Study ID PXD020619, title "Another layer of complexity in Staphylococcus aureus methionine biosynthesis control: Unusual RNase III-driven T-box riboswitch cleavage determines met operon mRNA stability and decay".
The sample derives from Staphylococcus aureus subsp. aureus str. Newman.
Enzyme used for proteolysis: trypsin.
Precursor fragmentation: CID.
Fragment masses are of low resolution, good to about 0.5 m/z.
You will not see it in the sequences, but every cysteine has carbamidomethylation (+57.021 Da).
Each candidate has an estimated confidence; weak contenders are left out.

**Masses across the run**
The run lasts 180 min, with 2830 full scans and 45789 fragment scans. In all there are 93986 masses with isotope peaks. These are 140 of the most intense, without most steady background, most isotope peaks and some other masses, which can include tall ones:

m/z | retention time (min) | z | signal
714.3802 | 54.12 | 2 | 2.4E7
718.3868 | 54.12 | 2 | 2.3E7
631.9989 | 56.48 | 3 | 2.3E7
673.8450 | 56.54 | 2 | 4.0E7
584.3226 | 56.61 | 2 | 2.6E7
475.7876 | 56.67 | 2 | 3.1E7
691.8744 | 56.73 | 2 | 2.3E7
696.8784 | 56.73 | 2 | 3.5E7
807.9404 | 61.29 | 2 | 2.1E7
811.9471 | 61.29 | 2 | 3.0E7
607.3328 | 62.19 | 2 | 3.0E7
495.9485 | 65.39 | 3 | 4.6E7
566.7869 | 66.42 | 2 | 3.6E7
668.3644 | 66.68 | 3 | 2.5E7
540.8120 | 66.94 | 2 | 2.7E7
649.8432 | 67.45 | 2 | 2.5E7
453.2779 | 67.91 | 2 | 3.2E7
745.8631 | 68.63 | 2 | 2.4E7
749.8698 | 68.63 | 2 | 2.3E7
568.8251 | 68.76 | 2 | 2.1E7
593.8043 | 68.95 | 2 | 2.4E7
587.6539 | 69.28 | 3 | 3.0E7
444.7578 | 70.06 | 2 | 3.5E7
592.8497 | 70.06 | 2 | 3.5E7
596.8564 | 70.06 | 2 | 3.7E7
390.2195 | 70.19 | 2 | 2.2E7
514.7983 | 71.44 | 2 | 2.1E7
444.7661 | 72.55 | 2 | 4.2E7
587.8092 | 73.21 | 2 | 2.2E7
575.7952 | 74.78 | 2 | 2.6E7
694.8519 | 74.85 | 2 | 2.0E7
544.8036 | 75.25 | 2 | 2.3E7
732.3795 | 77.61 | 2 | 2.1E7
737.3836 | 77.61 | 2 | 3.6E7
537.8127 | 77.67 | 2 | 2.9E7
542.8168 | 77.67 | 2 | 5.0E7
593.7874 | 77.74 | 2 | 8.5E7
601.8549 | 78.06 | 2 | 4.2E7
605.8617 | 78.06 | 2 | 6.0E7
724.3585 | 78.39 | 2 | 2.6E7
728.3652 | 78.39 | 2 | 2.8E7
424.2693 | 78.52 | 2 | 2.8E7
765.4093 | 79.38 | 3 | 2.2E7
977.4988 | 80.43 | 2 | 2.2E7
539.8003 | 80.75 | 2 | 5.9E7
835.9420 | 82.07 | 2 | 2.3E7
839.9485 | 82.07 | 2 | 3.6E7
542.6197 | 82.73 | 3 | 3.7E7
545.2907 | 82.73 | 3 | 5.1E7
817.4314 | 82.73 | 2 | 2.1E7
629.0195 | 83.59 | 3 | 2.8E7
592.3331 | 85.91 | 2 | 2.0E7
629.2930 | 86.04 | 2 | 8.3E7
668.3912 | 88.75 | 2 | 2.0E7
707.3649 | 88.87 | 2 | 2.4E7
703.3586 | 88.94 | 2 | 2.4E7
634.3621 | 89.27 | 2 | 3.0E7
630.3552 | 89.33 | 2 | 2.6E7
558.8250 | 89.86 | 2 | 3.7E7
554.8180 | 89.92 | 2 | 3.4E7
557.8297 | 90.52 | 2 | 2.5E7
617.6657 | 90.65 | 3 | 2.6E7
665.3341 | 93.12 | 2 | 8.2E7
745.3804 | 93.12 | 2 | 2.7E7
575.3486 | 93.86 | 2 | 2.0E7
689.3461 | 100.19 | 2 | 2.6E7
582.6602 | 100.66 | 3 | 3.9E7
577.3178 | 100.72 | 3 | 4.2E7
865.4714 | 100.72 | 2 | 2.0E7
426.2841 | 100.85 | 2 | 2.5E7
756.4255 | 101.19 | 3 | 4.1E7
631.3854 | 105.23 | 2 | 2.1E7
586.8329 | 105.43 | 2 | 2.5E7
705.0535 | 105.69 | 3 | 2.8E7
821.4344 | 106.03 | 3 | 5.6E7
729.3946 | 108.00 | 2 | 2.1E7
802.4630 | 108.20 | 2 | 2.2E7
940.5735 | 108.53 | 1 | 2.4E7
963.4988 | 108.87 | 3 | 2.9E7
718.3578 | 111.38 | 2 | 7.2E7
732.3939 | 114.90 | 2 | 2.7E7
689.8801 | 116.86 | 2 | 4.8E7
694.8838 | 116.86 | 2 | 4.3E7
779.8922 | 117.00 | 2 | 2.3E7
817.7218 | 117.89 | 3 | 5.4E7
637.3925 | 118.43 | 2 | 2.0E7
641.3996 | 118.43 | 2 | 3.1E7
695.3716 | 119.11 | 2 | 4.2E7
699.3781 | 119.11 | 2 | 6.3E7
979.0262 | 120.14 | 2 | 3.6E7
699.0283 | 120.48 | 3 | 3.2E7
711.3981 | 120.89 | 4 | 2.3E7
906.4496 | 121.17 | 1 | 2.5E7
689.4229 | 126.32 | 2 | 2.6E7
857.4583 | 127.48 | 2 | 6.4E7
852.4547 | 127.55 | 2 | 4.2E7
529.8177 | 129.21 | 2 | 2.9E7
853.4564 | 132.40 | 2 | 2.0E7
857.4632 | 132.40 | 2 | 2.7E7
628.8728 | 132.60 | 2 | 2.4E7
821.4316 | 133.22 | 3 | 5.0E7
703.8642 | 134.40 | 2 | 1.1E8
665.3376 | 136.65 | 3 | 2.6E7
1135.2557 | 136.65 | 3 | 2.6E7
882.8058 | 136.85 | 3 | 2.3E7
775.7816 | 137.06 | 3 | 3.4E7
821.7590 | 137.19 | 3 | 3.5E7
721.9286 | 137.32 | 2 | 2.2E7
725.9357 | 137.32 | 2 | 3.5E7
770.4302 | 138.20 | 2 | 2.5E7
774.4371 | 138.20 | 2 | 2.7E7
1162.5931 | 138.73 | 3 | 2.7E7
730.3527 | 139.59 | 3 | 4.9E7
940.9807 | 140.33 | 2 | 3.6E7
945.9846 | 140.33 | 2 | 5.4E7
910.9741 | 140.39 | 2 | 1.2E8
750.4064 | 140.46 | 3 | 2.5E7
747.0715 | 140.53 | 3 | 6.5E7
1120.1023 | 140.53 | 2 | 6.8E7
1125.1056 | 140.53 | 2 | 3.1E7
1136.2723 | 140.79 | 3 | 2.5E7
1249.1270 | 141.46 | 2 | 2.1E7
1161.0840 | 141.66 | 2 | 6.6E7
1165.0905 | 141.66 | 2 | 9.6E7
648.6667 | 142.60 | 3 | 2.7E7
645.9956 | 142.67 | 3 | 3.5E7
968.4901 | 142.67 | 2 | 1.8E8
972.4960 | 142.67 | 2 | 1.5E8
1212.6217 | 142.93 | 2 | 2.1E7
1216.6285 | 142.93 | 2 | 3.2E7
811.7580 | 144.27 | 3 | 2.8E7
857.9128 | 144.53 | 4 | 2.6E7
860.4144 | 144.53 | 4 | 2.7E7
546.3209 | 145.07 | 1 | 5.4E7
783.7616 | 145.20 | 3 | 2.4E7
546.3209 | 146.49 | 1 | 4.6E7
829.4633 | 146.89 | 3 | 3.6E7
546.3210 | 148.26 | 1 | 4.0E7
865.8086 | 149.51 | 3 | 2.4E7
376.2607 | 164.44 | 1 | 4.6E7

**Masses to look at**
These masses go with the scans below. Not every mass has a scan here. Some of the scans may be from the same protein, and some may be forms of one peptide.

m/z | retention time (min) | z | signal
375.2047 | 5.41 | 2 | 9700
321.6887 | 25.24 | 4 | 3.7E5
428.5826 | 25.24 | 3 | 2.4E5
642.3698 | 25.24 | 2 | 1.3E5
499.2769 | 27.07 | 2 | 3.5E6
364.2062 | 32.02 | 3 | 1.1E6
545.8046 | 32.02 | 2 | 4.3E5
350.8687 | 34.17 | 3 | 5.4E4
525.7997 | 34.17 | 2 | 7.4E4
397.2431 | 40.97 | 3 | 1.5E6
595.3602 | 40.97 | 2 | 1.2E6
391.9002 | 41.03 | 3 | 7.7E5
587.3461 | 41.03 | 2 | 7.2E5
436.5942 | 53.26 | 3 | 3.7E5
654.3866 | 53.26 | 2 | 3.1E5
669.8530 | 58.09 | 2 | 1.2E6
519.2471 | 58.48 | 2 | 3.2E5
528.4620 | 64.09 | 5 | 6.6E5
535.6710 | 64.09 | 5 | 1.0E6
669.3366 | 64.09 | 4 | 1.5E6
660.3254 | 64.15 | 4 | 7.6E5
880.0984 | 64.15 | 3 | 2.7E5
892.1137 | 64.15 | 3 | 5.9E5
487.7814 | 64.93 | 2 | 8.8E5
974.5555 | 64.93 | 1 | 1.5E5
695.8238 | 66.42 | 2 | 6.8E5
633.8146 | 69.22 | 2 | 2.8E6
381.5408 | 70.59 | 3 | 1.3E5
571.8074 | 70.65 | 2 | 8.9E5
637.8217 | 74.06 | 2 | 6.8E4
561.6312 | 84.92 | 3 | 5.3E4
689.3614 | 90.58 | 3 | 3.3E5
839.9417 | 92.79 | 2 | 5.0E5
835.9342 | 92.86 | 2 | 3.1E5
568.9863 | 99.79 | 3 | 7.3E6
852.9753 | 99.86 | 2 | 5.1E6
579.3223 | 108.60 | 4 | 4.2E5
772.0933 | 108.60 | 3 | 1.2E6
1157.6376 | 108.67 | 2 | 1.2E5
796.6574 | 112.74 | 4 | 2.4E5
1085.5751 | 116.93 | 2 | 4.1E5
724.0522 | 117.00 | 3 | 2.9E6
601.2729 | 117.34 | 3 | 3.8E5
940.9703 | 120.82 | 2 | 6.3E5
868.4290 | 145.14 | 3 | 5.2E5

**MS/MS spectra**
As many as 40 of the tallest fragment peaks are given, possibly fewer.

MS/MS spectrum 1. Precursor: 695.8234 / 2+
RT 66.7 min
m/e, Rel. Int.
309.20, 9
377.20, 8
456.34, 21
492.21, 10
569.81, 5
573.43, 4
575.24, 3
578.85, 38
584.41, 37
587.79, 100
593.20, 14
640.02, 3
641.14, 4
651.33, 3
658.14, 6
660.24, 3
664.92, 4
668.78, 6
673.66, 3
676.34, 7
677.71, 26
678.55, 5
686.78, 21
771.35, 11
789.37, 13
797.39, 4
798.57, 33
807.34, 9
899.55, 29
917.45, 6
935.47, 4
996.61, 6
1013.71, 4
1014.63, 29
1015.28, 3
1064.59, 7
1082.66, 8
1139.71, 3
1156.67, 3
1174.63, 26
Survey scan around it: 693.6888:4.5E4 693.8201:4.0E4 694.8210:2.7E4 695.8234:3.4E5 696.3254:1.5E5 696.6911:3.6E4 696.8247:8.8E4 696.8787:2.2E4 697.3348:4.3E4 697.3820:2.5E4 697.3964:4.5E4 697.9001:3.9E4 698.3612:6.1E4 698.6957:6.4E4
Interpretation: SECDTTIQFGPK(+8)
Conf.: confident
Other candidates: none
Source protein: GMP reductase (guaC, A6QGN9)
Explained peaks:
  309.20 y3
  456.34 y4
  584.41 y5
  798.57 y7
  899.55 y8
  1014.63 y9
  1174.63 y10
  587.79 y10²⁺
  377.20 b3
  492.21 b4
  593.20 b5
  807.34 b7
  935.47 b8
  996.61 y9-H2O
  1156.67 y10-H2O
  578.85 y10-H2O²⁺
  575.24 b5-H2O
  676.34 b6-H2O
  789.37 b7-H2O
  917.45 b8-H2O
  1064.59 b9-H2O
  686.78 parent-H2O²⁺

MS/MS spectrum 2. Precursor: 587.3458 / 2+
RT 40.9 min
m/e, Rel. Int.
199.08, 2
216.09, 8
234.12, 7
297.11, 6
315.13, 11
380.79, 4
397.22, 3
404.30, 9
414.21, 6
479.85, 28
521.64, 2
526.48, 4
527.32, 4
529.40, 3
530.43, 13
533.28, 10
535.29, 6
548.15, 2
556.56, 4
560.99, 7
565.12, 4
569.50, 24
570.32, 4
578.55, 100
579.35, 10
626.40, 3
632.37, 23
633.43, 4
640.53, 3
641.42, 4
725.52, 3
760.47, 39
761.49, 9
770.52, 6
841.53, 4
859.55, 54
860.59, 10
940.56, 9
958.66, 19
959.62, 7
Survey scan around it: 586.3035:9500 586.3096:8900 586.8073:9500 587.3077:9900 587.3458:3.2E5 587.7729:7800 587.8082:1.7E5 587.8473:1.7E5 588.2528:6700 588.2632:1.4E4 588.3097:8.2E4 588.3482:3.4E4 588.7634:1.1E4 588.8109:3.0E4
Interpretation: NTVVKVEGISK
Conf.: confident
Other candidates: none
Source protein: Large ribosomal subunit protein uL6 (rplF, A6QJ77)
Explained peaks:
  234.12 y2
  404.30 y4
  533.28 y5
  632.37 y6
  760.47 y7
  380.79 y7²⁺
  859.55 y8
  958.66 y9
  479.85 y9²⁺
  530.43 y10²⁺
  216.09 b2
  315.13 b3
  414.21 b4
  641.42 b6
  770.52 b7
  940.56 b9
  841.53 y8-H2O
  199.08 b2-NH3
  297.11 b3-H2O
  397.22 b4-NH3
  578.55 parent-H2O²⁺
  633.43 y6+i
  761.49 y7+i
  860.59 y8+i
  959.62 y9+i

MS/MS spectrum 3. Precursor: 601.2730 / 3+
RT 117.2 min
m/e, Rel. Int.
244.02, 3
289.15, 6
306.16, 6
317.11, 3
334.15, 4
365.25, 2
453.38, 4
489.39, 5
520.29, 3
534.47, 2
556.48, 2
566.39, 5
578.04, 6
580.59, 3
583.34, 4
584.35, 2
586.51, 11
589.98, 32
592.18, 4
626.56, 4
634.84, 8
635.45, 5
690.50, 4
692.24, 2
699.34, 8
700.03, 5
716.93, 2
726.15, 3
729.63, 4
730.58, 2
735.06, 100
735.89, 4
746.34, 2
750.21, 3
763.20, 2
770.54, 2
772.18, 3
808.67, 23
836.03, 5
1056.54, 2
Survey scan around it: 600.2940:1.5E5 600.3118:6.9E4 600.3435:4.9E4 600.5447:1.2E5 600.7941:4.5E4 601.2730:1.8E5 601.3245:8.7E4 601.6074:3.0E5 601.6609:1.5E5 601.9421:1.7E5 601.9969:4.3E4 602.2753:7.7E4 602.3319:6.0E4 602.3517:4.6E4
Interpretation: WFAENDYFYIMHR(+10)
Conf.: confident
Other candidates: none
Source protein: GMP reductase (guaC, A6QGN9)
Explained peaks:
  453.38 y3
  566.39 y4
  729.63 y5
  520.29 y7²⁺
  578.04 y8²⁺
  634.84 y9²⁺
  699.34 y10²⁺
  735.06 y11²⁺
  808.67 y12²⁺
  334.15 b2
  534.47 b4
  1056.54 b8-NH3
  306.16 a2
  730.58 y5+i

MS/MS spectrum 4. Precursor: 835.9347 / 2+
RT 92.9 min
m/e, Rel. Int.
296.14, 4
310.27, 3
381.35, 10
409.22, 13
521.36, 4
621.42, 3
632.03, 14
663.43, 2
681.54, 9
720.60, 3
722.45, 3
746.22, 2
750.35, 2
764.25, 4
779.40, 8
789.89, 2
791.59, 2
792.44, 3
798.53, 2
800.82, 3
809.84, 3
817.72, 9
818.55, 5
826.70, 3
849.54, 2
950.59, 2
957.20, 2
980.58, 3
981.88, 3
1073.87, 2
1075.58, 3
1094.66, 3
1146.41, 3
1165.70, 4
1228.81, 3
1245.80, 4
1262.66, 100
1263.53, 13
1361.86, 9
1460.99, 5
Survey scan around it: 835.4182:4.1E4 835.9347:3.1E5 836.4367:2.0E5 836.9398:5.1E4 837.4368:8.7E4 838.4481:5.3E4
Interpretation: LPVVPANMQTVMNEK
Conf.: confident
Other candidates: none
Source protein: GMP reductase (guaC, A6QGN9)
Explained peaks:
  521.36 y4
  849.54 y7
  980.58 y8
  1094.66 y9
  1165.70 y10
  1262.66 y11
  632.03 y11²⁺
  1361.86 y12
  681.54 y12²⁺
  1460.99 y13
  310.27 b3
  409.22 b4
  950.59 b9
  1245.80 y11-NH3
  381.35 a4
  1263.53 y11+i

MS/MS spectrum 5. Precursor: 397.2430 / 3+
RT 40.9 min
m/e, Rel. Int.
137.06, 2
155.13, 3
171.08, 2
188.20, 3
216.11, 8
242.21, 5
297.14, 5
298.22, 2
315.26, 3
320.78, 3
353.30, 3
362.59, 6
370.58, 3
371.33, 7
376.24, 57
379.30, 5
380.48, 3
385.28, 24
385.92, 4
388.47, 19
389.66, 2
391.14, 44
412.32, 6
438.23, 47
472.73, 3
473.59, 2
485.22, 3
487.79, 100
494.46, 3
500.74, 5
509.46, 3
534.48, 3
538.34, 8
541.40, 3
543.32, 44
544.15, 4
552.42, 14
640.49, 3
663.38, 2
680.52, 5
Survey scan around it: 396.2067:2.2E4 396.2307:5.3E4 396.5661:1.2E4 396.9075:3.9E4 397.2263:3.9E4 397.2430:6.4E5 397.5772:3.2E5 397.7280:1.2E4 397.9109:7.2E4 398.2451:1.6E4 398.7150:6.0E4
Relative to scan 2, the neutral mass is about 16.03 Da heavier. Shared peaks include scan 2's b2 and b3. Shifted by that mass, divided by the ion's charge: that scan's y7²⁺ to 388.47, y9²⁺ to 487.79, y10²⁺ to 538.34.
Interpretation: NTVVK(+8)VEGISK(+8)
Conf.: confident
Other candidates: none
Source protein: Large ribosomal subunit protein uL6 (rplF, A6QJ77)
Explained peaks:
  155.13 y1
  242.21 y2
  412.32 y4
  541.40 y5
  640.49 y6
  320.78 y6²⁺
  388.47 y7²⁺
  438.23 y8²⁺
  487.79 y9²⁺
  538.34 y10²⁺
  216.11 b2
  315.26 b3
  188.20 a2
  391.14 parent-H2O³⁺

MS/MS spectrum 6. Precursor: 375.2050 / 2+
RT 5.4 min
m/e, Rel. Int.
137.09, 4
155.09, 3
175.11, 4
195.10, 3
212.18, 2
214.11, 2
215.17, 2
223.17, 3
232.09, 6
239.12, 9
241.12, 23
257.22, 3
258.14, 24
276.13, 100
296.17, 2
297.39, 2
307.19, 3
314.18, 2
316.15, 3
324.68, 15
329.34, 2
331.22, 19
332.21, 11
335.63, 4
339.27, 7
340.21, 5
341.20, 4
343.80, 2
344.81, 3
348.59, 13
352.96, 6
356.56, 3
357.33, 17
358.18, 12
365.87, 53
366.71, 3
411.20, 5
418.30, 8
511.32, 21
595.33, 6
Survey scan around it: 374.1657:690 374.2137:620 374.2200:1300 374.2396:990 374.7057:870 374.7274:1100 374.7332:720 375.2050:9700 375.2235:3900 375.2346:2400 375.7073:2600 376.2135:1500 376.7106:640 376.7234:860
Interpretation: THGDIAK(+8)
Conf.: confident
Other candidates: none
Source protein: GMP reductase (guaC, A6QGN9)
Explained peaks:
  155.09 y1
  339.27 y3
  511.32 y5
  324.68 y6²⁺
  239.12 b2
  296.17 b3
  411.20 b4
  595.33 b6
  137.09 y1-H2O
  365.87 parent-H2O²⁺

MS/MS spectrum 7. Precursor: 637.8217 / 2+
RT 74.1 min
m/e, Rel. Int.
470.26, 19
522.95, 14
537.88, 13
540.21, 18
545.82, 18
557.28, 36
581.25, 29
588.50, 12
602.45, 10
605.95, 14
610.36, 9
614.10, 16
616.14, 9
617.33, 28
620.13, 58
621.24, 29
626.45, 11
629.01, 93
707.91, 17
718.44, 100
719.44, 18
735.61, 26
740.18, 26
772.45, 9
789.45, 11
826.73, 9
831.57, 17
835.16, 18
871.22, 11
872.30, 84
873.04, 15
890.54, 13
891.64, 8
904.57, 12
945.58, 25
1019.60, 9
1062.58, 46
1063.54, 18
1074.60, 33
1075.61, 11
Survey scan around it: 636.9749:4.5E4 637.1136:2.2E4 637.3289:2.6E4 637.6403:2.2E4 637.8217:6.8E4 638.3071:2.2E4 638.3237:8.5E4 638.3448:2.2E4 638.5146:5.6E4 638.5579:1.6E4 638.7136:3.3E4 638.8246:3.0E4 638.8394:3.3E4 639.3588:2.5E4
Interpretation: AEENITFSVEK(+8)
Conf.: confident
Other candidates: none
Source protein: Large ribosomal subunit protein uL6 (rplF, A6QJ77)
Explained peaks:
  470.26 y4
  617.33 y5
  718.44 y6
  831.57 y7
  945.58 y8
  1074.60 y9
  537.88 y9²⁺
  602.45 y10²⁺
  557.28 b5
  540.21 b5-NH3
  629.01 parent-H2O²⁺
  719.44 y6+i
  1075.61 y9+i

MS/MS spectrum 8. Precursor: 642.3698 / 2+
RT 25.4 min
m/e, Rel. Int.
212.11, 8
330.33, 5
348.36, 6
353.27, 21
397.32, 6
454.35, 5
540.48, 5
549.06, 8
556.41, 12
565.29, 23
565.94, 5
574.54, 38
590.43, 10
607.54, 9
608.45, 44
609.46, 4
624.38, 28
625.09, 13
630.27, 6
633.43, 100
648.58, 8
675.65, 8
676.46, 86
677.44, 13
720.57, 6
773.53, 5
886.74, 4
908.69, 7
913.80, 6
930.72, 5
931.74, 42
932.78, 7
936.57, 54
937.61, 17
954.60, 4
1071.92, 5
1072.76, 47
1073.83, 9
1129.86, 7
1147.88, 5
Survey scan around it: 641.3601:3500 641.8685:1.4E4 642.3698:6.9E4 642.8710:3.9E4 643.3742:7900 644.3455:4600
Interpretation: SVR(+10)PPEPYK(+8)GK(+8)
Conf.: confident
Other candidates: none
Source protein: Large ribosomal subunit protein uL6 (rplF, A6QJ77)
Explained peaks:
  212.11 y2
  348.36 y3
  608.45 y5
  931.74 y8
  353.27 b3
  676.46 b6
  773.53 b7
  936.57 b8
  1072.76 b9
  1129.86 b10
  565.29 b10²⁺
  330.33 y3-H2O
  720.57 y6-NH3
  540.48 y9-H2O²⁺
  556.41 b10-H2O²⁺
  633.43 parent-H2O²⁺
  609.46 y5+i
  677.44 b6+i
  932.78 y8+i
  937.61 b8+i
  1073.83 b9+i

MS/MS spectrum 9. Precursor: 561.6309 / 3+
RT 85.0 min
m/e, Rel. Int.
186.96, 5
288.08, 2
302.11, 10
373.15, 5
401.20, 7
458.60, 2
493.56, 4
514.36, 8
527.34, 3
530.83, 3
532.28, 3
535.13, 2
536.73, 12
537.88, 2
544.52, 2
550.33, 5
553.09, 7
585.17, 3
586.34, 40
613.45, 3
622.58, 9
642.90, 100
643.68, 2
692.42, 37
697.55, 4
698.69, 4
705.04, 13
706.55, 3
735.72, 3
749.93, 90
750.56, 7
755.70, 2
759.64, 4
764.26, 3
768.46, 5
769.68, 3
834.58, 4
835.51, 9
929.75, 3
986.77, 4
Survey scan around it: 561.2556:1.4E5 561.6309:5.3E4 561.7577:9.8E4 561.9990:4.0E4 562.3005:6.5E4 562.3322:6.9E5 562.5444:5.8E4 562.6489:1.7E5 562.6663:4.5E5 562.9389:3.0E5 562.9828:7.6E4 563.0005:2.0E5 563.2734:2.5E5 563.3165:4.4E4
Interpretation: no confident match

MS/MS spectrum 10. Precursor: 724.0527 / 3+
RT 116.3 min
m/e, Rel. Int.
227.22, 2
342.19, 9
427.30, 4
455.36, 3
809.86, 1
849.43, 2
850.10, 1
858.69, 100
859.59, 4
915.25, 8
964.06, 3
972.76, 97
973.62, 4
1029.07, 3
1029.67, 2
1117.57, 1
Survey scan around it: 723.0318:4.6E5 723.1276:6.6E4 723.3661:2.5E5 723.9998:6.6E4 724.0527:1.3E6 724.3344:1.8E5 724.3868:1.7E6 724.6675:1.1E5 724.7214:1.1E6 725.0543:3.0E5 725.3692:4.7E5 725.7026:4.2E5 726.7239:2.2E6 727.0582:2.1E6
Interpretation: IIDIPSDVTVTFDGNHVTVK
Conf.: fairly confident
Other candidates: none
Source protein: Large ribosomal subunit protein uL6 (rplF, A6QJ77)
Explained peaks:
  1117.57 y10
  858.69 y16²⁺
  915.25 y17²⁺
  972.76 y18²⁺
  1029.07 y19²⁺
  227.22 b2
  342.19 b3
  455.36 b4

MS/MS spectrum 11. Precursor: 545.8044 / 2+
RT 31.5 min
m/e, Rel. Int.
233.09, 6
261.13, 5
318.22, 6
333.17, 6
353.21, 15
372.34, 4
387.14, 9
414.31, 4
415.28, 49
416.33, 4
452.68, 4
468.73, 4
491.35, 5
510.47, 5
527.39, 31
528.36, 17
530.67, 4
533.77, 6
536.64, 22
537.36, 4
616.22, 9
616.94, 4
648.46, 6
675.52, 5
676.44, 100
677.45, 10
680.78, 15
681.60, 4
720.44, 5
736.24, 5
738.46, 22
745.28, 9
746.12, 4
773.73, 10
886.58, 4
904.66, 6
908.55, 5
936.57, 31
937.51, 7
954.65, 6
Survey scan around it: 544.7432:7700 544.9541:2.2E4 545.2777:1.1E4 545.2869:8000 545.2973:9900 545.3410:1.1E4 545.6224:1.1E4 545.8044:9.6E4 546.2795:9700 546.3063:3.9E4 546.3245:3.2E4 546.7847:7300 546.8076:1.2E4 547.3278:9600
Against scan 8, the neutral mass is about 193.13 Da lighter. Recurring here: scan 8's b3, b6 and b8. Shifted by that mass: that scan's y5 to 415.28 (y3 here), y8 to 738.46 (y6 here).
Interpretation: SVR(+10)PPEPYK(+8)
Conf.: confident
Other candidates: none
Source protein: Large ribosomal subunit protein uL6 (rplF, A6QJ77)
Explained peaks:
  318.22 y2
  415.28 y3
  738.46 y6
  904.66 y7
  353.21 b3
  676.44 b6
  936.57 b8
  720.44 y6-H2O
  886.58 y7-H2O
  648.46 a6
  908.55 a8
  536.64 parent-H2O²⁺
  416.33 y3+i
  677.45 b6+i
  937.51 b8+i

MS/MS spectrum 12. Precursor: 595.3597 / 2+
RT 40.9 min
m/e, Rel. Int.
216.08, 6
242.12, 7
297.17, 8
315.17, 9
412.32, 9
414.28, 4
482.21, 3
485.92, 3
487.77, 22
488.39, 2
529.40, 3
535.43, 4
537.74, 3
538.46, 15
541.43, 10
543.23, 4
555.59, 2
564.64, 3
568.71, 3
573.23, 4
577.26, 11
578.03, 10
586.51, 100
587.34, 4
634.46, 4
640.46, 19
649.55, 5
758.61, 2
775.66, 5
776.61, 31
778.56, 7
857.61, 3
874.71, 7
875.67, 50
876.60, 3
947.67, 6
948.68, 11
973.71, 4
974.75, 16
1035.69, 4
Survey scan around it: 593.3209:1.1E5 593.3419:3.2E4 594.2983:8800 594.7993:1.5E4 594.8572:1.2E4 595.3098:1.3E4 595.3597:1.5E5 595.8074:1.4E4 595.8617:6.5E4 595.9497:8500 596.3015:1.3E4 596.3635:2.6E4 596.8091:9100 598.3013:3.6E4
The same neutral mass as scan 5, in a different charge state and at about the same time. The peaks in common include scan 5's b2, b3, y2, y4, y5, y6, y9²⁺ and y10²⁺.
Interpretation: NTVVK(+8)VEGISK(+8)
Conf.: confident
Other candidates: none
Source protein: Large ribosomal subunit protein uL6 (rplF, A6QJ77)
Explained peaks:
  242.12 y2
  412.32 y4
  541.43 y5
  640.46 y6
  776.61 y7
  875.67 y8
  974.75 y9
  487.77 y9²⁺
  538.46 y10²⁺
  216.08 b2
  315.17 b3
  414.28 b4
  649.55 b6
  778.56 b7
  948.68 b9
  1035.69 b10
  758.61 y7-H2O
  857.61 y8-H2O
  297.17 b3-H2O
  586.51 parent-H2O²⁺
  876.60 y8+i

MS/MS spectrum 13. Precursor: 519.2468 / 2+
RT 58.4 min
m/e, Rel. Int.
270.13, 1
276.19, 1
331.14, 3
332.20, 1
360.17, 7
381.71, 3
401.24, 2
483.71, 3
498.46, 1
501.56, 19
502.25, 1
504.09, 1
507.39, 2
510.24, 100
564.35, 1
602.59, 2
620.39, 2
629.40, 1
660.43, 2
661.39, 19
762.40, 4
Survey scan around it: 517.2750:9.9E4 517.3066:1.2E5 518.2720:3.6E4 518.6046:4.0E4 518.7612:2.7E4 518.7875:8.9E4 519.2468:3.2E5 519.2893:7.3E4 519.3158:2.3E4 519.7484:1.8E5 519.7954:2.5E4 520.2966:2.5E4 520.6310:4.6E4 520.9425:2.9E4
Interpretation: QFTPYMDK(+8)
Conf.: confident
Other candidates: none
Source protein: ATP synthase gamma chain (atpG, A6QIU8)
Explained peaks:
  401.24 y3
  661.39 y5
  331.14 y5²⁺
  762.40 y6
  381.71 y6²⁺
  360.17 b3-NH3
  510.24 parent-H2O²⁺

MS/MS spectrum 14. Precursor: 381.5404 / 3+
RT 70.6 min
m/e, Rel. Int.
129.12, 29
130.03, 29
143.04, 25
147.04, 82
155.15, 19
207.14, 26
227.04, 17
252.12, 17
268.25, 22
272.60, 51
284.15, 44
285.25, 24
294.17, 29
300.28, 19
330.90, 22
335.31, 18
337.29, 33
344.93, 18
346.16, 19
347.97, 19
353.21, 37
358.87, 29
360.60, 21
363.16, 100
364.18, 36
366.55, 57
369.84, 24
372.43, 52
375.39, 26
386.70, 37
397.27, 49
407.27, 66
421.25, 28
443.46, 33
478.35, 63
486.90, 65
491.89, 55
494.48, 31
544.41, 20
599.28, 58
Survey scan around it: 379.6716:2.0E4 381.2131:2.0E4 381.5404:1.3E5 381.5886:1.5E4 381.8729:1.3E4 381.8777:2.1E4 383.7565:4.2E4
Interpretation: K(+8)AEFDFIEK(+8)
Conf.: fairly confident
Other candidates: none
Source protein: GMP reductase (guaC, A6QGN9)
Explained peaks:
  155.15 y1
  284.15 y2
  397.27 y3
  544.41 y4
  272.60 y4²⁺
  337.29 b3
  599.28 b5
  300.28 b5²⁺
  421.25 b7-H2O²⁺

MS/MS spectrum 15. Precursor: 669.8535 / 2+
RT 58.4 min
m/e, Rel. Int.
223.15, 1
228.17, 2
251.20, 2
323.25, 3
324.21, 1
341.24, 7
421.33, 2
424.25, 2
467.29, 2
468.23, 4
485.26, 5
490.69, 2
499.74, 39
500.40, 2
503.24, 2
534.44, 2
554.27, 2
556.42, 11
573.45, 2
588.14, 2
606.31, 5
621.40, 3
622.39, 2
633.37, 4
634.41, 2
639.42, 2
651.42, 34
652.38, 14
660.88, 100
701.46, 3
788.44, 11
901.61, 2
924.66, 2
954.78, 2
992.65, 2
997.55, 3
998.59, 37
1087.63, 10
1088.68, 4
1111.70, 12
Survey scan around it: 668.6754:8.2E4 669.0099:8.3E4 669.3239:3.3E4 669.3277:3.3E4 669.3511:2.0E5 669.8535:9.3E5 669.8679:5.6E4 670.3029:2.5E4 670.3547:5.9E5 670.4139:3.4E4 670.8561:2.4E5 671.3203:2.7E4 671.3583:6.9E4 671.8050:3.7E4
Interpretation: QVLPLSQEDSSK(+8)
Conf.: confident
Other candidates: none
Source protein: ATP synthase gamma chain (atpG, A6QIU8)
Explained peaks:
  701.46 y6
  788.44 y7
  901.61 y8
  998.59 y9
  499.74 y9²⁺
  1111.70 y10
  341.24 b3
  323.25 b3-H2O
  421.33 b4-NH3
  534.44 b5-NH3
  621.40 b6-NH3
  556.42 y10²⁺ or y5-NH3
  660.88 parent-H2O²⁺

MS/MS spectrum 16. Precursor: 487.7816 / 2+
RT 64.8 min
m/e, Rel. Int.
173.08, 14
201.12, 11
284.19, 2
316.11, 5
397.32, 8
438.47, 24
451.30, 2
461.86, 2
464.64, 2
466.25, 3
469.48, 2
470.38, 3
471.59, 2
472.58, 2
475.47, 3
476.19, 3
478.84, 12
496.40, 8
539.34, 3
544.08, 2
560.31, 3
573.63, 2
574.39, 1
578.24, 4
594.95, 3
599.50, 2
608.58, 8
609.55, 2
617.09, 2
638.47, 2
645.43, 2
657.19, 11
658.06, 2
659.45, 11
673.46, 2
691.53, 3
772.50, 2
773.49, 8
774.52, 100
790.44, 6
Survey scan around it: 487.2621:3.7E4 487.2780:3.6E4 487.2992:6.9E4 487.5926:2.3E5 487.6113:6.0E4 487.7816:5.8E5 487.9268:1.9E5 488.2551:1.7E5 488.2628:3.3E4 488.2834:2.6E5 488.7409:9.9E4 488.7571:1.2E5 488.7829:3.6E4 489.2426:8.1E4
Interpretation: TVDYVIVR(+10)
Conf.: confident
Other candidates: none
Source protein: GMP reductase (guaC, A6QGN9)
Explained peaks:
  284.19 y2
  397.32 y3
  496.40 y4
  659.45 y5
  774.52 y6
  201.12 b2
  316.11 b3
  578.24 b5
  691.53 b6
  790.44 b7
  560.31 b5-H2O
  173.08 a2
  451.30 a4
  478.84 parent-H2O²⁺

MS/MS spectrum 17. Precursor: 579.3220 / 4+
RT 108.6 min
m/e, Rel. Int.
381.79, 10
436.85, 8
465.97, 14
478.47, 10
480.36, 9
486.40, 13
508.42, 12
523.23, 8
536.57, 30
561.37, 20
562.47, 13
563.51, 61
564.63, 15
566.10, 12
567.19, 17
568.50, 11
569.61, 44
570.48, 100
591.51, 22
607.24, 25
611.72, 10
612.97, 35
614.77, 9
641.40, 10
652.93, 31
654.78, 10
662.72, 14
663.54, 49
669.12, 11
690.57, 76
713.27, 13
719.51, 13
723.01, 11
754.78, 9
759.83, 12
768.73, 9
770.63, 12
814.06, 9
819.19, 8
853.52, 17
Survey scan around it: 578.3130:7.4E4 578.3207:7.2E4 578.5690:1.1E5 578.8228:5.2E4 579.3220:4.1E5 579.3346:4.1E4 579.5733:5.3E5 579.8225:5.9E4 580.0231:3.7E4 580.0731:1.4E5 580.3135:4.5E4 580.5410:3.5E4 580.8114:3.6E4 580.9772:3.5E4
Interpretation: K(+8)IIDIPSDVTVTFDGNHVTVK(+8)
Conf.: confident
Other candidates: none
Source protein: Large ribosomal subunit protein uL6 (rplF, A6QJ77)
Explained peaks:
  563.51 y10²⁺
  612.97 y11²⁺
  663.54 y12²⁺
  713.27 y13²⁺
  770.63 y14²⁺
  814.06 y15²⁺
  478.47 b4
  719.51 b13²⁺
  591.51 y5 or b5

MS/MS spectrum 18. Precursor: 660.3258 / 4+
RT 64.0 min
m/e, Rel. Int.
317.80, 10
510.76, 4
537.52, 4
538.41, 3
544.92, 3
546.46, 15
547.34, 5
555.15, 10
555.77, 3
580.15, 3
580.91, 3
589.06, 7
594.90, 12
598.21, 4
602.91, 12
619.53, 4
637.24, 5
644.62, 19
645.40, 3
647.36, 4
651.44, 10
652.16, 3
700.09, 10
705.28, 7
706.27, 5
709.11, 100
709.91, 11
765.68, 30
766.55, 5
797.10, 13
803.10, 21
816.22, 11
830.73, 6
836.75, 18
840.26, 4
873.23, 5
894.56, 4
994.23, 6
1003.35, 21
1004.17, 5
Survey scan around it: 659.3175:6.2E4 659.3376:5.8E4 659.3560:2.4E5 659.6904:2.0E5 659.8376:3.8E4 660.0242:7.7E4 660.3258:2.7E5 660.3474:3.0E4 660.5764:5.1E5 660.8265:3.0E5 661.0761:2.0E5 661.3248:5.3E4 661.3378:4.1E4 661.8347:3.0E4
Interpretation: MTFKQEENTIEVVRPSDSKEDR
Conf.: confident
Other candidates: none
Source protein: Large ribosomal subunit protein uL6 (rplF, A6QJ77)
Explained peaks:
  317.80 y5²⁺
  836.75 y7
  594.90 y10²⁺
  644.62 y11²⁺
  709.11 y12²⁺
  816.22 y14²⁺
  873.23 y15²⁺
  803.10 y20³⁺
  894.56 b7
  1003.35 b17²⁺
  700.09 y12-H2O²⁺
  619.53 b5-NH3
  765.68 b6 or y13²⁺

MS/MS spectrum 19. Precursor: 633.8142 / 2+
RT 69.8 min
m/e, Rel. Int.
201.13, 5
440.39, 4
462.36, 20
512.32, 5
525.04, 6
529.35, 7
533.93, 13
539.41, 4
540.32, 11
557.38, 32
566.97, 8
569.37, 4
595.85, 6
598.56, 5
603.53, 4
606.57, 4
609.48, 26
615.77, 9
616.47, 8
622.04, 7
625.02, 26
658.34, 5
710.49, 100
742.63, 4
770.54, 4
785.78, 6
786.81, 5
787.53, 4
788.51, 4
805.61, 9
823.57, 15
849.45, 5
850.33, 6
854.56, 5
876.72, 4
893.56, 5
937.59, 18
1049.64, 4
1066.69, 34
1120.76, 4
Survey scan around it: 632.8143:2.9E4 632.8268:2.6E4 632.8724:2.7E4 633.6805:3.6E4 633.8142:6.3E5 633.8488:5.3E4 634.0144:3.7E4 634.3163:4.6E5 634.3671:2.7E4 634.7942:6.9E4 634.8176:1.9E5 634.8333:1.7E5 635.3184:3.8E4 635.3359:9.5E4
Against scan 7, the neutral mass is about 8.01 Da lighter. Recurring here: that scan's b5. Shifted by that mass: scan 7's y4 to 462.36, y5 to 609.48, y6 to 710.49, y7 to 823.57, y8 to 937.59.
Interpretation: AEENITFSVEK
Conf.: confident
Other candidates: none
Source protein: Large ribosomal subunit protein uL6 (rplF, A6QJ77)
Explained peaks:
  462.36 y4
  609.48 y5
  710.49 y6
  823.57 y7
  937.59 y8
  1066.69 y9
  533.93 y9²⁺
  598.56 y10²⁺
  201.13 b2
  557.38 b5
  658.34 b6
  1120.76 b10
  1049.64 y9-NH3
  539.41 b5-H2O
  540.32 b5-NH3
  787.53 b7-H2O
  529.35 a5
  805.61 b7 or y7-H2O
  625.02 parent-H2O²⁺

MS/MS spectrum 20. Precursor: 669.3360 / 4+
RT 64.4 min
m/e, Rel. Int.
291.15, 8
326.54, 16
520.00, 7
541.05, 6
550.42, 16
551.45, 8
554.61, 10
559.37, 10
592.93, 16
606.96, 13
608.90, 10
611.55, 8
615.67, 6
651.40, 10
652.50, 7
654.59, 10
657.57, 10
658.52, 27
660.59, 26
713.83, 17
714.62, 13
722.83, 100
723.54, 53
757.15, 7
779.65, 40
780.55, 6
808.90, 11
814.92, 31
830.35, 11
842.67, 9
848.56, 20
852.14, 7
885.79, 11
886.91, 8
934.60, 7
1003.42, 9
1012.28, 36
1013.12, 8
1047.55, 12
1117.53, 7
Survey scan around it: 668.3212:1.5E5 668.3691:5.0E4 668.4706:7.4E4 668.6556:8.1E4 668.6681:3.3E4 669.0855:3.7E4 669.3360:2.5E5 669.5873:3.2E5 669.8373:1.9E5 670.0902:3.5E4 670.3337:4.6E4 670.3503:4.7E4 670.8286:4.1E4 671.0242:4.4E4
Interpretation: MTFK(+8)QEENTIEVVR(+10)PSDSK(+8)EDR(+10)
Conf.: fairly confident
Other candidates: none
Source protein: Large ribosomal subunit protein uL6 (rplF, A6QJ77)
Explained peaks:
  608.90 y10²⁺
  658.52 y11²⁺
  722.83 y12²⁺
  520.00 y13³⁺
  830.35 y14²⁺
  814.92 y20³⁺
  848.56 y21³⁺
  615.67 b10²⁺
  1012.28 b17²⁺
  934.60 y8-NH3
  713.83 y12-H2O²⁺
  559.37 b9²⁺ or y9²⁺
  779.65 y13²⁺ or b13²⁺

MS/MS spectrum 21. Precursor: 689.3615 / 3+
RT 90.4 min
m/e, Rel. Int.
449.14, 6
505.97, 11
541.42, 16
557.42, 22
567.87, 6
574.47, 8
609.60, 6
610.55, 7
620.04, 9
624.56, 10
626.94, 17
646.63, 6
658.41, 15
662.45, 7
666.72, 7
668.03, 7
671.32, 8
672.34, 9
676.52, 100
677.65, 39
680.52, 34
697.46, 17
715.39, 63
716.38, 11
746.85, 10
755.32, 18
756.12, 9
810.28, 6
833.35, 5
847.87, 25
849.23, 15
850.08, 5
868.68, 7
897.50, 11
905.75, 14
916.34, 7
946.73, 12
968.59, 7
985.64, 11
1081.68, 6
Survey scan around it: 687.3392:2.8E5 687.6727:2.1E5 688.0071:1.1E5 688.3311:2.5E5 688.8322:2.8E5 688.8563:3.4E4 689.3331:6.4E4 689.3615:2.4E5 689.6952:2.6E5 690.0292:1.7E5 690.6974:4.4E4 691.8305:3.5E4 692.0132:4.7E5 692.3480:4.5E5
Interpretation: THIPDSFVIAGNVGTPEGVR
Conf.: confident
Other candidates: none
Source protein: GMP reductase (guaC, A6QGN9)
Explained peaks:
  557.42 y5
  658.41 y6
  715.39 y7
  985.64 y10
  897.50 b8
  505.97 b9²⁺
  1081.68 b10
  541.42 b10²⁺
  626.94 b12²⁺
  676.52 b13²⁺
  755.32 b15²⁺
  868.68 b17²⁺
  946.73 b19²⁺
  697.46 y7-H2O
  968.59 y10-NH3
  849.23 y17-H2O²⁺
  905.75 y18-H2O²⁺
  716.38 y7+i

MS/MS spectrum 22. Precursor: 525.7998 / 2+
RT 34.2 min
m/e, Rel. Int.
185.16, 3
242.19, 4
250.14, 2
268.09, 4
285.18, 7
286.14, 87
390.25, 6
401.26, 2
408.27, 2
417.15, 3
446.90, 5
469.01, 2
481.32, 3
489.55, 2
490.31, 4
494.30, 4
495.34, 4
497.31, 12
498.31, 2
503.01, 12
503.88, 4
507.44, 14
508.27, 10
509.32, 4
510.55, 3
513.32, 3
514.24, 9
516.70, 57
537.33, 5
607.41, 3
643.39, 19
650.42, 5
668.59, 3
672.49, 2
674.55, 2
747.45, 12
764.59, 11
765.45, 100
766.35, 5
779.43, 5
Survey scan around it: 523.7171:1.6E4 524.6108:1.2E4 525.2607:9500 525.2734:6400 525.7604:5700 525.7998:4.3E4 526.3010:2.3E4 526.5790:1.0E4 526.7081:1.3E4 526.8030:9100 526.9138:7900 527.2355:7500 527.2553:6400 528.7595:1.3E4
Interpretation: ASLK(+8)EIDTR(+10)
Conf.: confident
Other candidates: none
Source protein: ATP synthase gamma chain (atpG, A6QIU8)
Explained peaks:
  185.16 y1
  286.14 y2
  401.26 y3
  514.24 y4
  643.39 y5
  779.43 y6
  446.90 y7²⁺
  490.31 y8²⁺
  408.27 b4
  537.33 b5
  650.42 b6
  765.45 b7
  268.09 y2-H2O
  497.31 y4-NH3
  747.45 b7-H2O
  516.70 parent-H2O²⁺
  498.31 y4-NH3+i
  766.35 b7+i

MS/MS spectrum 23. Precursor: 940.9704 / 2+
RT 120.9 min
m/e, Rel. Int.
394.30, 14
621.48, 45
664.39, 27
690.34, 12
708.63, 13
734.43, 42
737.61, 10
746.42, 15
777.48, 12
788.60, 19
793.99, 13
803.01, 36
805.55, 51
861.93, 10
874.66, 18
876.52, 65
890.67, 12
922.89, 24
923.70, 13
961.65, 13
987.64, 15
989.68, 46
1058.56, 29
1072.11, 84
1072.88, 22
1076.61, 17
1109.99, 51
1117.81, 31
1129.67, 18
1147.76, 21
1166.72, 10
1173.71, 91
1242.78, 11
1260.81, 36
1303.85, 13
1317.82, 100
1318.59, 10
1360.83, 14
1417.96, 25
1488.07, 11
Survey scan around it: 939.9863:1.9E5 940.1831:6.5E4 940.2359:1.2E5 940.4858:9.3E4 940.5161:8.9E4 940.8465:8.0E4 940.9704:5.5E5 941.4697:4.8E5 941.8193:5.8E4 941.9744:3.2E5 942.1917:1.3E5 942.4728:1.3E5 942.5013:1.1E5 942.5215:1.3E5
Interpretation: TGFGTGGWQLAALNICSK
Conf.: confident
Other candidates: none
Source protein: GMP reductase (guaC, A6QGN9)
Explained peaks:
  394.30 y3
  621.48 y5
  734.43 y6
  805.55 y7
  876.52 y8
  989.68 y9
  1117.81 y10
  1303.85 y11
  1360.83 y12
  1417.96 y13
  861.93 y16²⁺
  890.67 y17²⁺
  1076.61 b11
  1147.76 b12
  1260.81 b13
  1488.07 b15
  746.42 b8-H2O
  874.66 b9-H2O
  987.64 b10-H2O
  1058.56 b11-H2O
  1129.67 b12-H2O
  1242.78 b13-H2O
  788.60 y15²⁺ or y7-NH3

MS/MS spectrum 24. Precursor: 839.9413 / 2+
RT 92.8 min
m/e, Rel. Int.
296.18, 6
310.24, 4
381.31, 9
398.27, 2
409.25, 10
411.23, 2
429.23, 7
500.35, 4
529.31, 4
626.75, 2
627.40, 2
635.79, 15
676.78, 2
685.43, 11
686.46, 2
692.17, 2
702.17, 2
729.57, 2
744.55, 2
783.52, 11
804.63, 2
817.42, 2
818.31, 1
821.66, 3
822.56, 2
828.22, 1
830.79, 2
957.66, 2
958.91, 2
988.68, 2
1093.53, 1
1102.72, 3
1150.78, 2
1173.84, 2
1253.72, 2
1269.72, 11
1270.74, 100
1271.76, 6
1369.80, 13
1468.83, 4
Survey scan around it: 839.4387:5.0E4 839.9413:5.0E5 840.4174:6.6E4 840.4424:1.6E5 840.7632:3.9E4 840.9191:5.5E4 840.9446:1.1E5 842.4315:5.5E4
Compared with scan 4, the neutral mass is about 8.01 Da heavier. Shared peaks include that scan's b3 and b4. Shifted by that mass, divided by the ion's charge: scan 4's y4 to 529.31, y9 to 1102.72, y11 to 1270.74, y11²⁺ to 635.79, y12 to 1369.80.
Interpretation: LPVVPANMQTVMNEK(+8)
Conf.: confident
Other candidates: none
Source protein: GMP reductase (guaC, A6QGN9)
Explained peaks:
  398.27 y3
  529.31 y4
  429.23 y7²⁺
  1102.72 y9
  1270.74 y11
  635.79 y11²⁺
  1369.80 y12
  685.43 y12²⁺
  1468.83 y13
  783.52 y14²⁺
  310.24 b3
  409.25 b4
  822.56 b8
  1150.78 b11
  804.63 b8-H2O
  381.31 y3-NH3 or a4
  1271.76 y11+i

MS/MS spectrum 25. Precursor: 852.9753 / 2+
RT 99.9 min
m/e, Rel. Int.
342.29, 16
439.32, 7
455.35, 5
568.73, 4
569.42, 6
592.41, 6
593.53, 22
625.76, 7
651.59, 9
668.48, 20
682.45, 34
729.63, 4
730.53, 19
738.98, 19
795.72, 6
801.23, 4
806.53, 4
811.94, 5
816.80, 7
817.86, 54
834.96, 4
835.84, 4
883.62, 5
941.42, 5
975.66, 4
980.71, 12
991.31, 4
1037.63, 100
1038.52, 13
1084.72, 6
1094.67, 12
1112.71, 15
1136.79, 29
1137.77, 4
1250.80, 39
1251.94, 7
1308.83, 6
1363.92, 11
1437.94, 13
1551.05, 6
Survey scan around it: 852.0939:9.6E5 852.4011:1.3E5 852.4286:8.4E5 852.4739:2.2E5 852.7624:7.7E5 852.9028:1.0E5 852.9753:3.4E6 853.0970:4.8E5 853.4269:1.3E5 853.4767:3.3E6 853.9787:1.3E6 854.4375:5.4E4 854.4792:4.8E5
Interpretation: DLILNVGYSHPVEIK(+8)
Conf.: confident
Other candidates: none
Source protein: Large ribosomal subunit protein uL6 (rplF, A6QJ77)
Explained peaks:
  593.53 y5
  730.53 y6
  980.71 y8
  1037.63 y9
  1136.79 y10
  1250.80 y11
  1363.92 y12
  682.45 y12²⁺
  738.98 y13²⁺
  795.72 y14²⁺
  342.29 b3
  455.35 b4
  569.42 b5
  668.48 b6
  975.66 b9
  1112.71 b10
  1308.83 b12
  1437.94 b13
  1551.05 b14
  651.59 b6-NH3
  1094.67 b10-H2O
  1084.72 a10
  1038.52 y9+i
  1137.77 y10+i
  1251.94 y11+i

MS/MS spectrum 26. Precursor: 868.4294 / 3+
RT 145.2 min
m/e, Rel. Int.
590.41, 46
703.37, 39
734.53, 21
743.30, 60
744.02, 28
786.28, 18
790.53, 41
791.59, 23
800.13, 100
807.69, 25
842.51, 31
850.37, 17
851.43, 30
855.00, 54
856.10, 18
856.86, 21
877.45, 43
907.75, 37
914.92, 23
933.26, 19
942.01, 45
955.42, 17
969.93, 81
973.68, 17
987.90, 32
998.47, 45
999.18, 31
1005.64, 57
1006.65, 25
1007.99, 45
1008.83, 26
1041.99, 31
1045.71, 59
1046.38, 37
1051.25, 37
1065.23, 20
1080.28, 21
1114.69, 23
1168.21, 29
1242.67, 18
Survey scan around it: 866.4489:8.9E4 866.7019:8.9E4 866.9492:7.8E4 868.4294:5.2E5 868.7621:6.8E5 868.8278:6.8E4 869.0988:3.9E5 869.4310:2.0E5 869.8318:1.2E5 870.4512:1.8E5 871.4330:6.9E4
Interpretation: GSLMDTLK(+8)EMQQDLQSSISYAGGK(+8)
Conf.: fairly confident
Other candidates: none
Source protein: GMP reductase (guaC, A6QGN9)
Explained peaks:
  590.41 y6
  703.37 y7
  790.53 y8
  877.45 y9
  1005.64 y10
  1114.69 b10
  1242.67 b11
  743.30 b13²⁺
  800.13 b14²⁺
  907.75 b16²⁺
  1051.25 b19²⁺
  1168.21 b21²⁺
  734.53 b13-H2O²⁺
  791.59 y8+i
  1006.65 y10+i

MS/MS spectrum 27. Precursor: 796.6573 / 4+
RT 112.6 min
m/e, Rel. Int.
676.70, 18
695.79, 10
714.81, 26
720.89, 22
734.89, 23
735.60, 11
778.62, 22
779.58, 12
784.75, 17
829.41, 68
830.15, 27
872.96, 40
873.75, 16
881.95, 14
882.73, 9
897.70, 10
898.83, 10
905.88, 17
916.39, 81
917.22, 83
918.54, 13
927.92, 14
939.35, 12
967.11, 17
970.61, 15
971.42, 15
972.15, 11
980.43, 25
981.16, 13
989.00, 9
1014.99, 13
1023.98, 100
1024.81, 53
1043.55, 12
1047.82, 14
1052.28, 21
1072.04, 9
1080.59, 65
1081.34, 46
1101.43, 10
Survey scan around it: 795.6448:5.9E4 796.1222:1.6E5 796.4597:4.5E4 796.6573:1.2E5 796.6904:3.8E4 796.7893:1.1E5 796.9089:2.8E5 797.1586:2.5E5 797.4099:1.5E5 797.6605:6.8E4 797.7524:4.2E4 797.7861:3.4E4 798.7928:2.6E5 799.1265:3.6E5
Interpretation: no reliable match

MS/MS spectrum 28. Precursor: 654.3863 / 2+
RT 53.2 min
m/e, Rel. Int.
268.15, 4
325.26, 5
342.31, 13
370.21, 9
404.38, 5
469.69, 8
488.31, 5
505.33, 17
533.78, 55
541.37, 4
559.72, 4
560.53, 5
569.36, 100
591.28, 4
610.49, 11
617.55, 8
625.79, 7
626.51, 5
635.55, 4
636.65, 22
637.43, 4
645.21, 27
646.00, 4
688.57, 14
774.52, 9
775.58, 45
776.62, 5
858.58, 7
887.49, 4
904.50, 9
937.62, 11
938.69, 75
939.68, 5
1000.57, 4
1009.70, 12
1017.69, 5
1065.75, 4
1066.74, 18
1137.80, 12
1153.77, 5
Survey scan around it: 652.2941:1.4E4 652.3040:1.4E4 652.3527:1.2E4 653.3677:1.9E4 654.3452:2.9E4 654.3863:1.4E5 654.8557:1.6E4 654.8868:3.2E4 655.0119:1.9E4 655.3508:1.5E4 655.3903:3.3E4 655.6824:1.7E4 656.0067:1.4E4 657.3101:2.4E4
Interpretation: GLAGAYSANVLK(+8)K(+8)
Conf.: confident
Other candidates: none
Source protein: ATP synthase gamma chain (atpG, A6QIU8)
Explained peaks:
  404.38 y3
  617.55 y5
  688.57 y6
  775.58 y7
  938.69 y8
  1009.70 y9
  1066.74 y10
  533.78 y10²⁺
  1137.80 y11
  569.36 y11²⁺
  370.21 b5
  904.50 b10
  1017.69 b11
  1153.77 b12
  560.53 y11-H2O²⁺
  887.49 b10-NH3
  1000.57 b11-NH3
  342.31 a5
  505.33 a6 or y9²⁺
  776.62 y7+i
  939.68 y8+i

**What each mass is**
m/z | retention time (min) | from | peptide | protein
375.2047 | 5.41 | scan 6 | THGDIAK(+8) | guaC
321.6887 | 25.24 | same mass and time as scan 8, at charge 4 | SVR(+10)PPEPYK(+8)GK(+8) | rplF
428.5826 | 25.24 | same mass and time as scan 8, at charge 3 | SVR(+10)PPEPYK(+8)GK(+8) | rplF
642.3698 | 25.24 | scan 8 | SVR(+10)PPEPYK(+8)GK(+8) | rplF
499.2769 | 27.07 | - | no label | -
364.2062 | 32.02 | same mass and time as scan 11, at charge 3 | SVR(+10)PPEPYK(+8) | rplF
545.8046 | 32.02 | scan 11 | SVR(+10)PPEPYK(+8) | rplF
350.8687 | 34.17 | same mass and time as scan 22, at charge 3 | ASLK(+8)EIDTR(+10) | atpG
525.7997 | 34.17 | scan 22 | ASLK(+8)EIDTR(+10) | atpG
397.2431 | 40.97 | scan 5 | NTVVK(+8)VEGISK(+8) | rplF
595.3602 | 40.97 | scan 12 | NTVVK(+8)VEGISK(+8) | rplF
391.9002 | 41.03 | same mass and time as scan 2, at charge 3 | NTVVKVEGISK | rplF
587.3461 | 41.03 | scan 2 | NTVVKVEGISK | rplF
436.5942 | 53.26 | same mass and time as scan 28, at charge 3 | GLAGAYSANVLK(+8)K(+8) | atpG
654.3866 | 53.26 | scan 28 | GLAGAYSANVLK(+8)K(+8) | atpG
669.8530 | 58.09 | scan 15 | QVLPLSQEDSSK(+8) | atpG
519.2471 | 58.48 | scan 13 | QFTPYMDK(+8) | atpG
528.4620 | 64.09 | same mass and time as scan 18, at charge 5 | MTFKQEENTIEVVRPSDSKEDR | rplF
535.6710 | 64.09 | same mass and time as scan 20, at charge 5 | MTFK(+8)QEENTIEVVR(+10)PSDSK(+8)EDR(+10) | rplF
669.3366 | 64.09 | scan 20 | MTFK(+8)QEENTIEVVR(+10)PSDSK(+8)EDR(+10) | rplF
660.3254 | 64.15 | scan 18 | MTFKQEENTIEVVRPSDSKEDR | rplF
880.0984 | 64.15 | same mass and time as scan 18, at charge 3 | MTFKQEENTIEVVRPSDSKEDR | rplF
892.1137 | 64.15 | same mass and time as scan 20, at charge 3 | MTFK(+8)QEENTIEVVR(+10)PSDSK(+8)EDR(+10) | rplF
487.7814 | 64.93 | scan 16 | TVDYVIVR(+10) | guaC
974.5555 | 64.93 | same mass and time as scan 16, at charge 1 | TVDYVIVR(+10) | guaC
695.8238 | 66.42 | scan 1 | SECDTTIQFGPK(+8) | guaC
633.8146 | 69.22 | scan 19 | AEENITFSVEK | rplF
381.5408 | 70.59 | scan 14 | K(+8)AEFDFIEK(+8) | guaC
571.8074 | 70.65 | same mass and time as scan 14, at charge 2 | K(+8)AEFDFIEK(+8) | guaC
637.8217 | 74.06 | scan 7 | AEENITFSVEK(+8) | rplF
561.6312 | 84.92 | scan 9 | no label | -
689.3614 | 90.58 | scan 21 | THIPDSFVIAGNVGTPEGVR | guaC
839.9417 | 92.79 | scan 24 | LPVVPANMQTVMNEK(+8) | guaC
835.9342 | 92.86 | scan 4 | LPVVPANMQTVMNEK | guaC
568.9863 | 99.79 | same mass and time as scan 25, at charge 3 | DLILNVGYSHPVEIK(+8) | rplF
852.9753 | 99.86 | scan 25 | DLILNVGYSHPVEIK(+8) | rplF
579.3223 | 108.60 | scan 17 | K(+8)IIDIPSDVTVTFDGNHVTVK(+8) | rplF
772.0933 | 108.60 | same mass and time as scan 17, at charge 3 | K(+8)IIDIPSDVTVTFDGNHVTVK(+8) | rplF
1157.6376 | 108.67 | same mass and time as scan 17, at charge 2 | K(+8)IIDIPSDVTVTFDGNHVTVK(+8) | rplF
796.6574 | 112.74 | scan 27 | no label | -
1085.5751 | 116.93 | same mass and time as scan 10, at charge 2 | IIDIPSDVTVTFDGNHVTVK | rplF
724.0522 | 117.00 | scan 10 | IIDIPSDVTVTFDGNHVTVK | rplF
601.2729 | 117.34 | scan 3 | WFAENDYFYIMHR(+10) | guaC
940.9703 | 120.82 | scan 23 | TGFGTGGWQLAALNICSK | guaC
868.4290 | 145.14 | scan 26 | GSLMDTLK(+8)EMQQDLQSSISYAGGK(+8) | guaC

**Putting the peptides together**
- Scans 1, 3, 4, 6, 14, 16, 21, 23, 24 and 26: 9 peptides of GMP reductase (guaC, A6QGN9). These scans cover residues 22-33, 37-51, 55-67, 95-103, 135-154, 180-197, 211-217, 279-302 and 309-316 of its 325 residues.
- Scans 2, 5, 7, 8, 10, 11, 12, 17, 18, 19, 20 and 25: 8 peptides of Large ribosomal subunit protein uL6 (rplF, A6QJ77). These scans cover residues 7-27, 41-62, 102-138 and 150-160 of its 178 residues.
- Scans 13, 15, 22 and 28: 4 peptides of ATP synthase gamma chain (atpG, A6QIU8). These scans cover residues 2-10, 41-48, 86-98 and 187-198 of its 288 residues.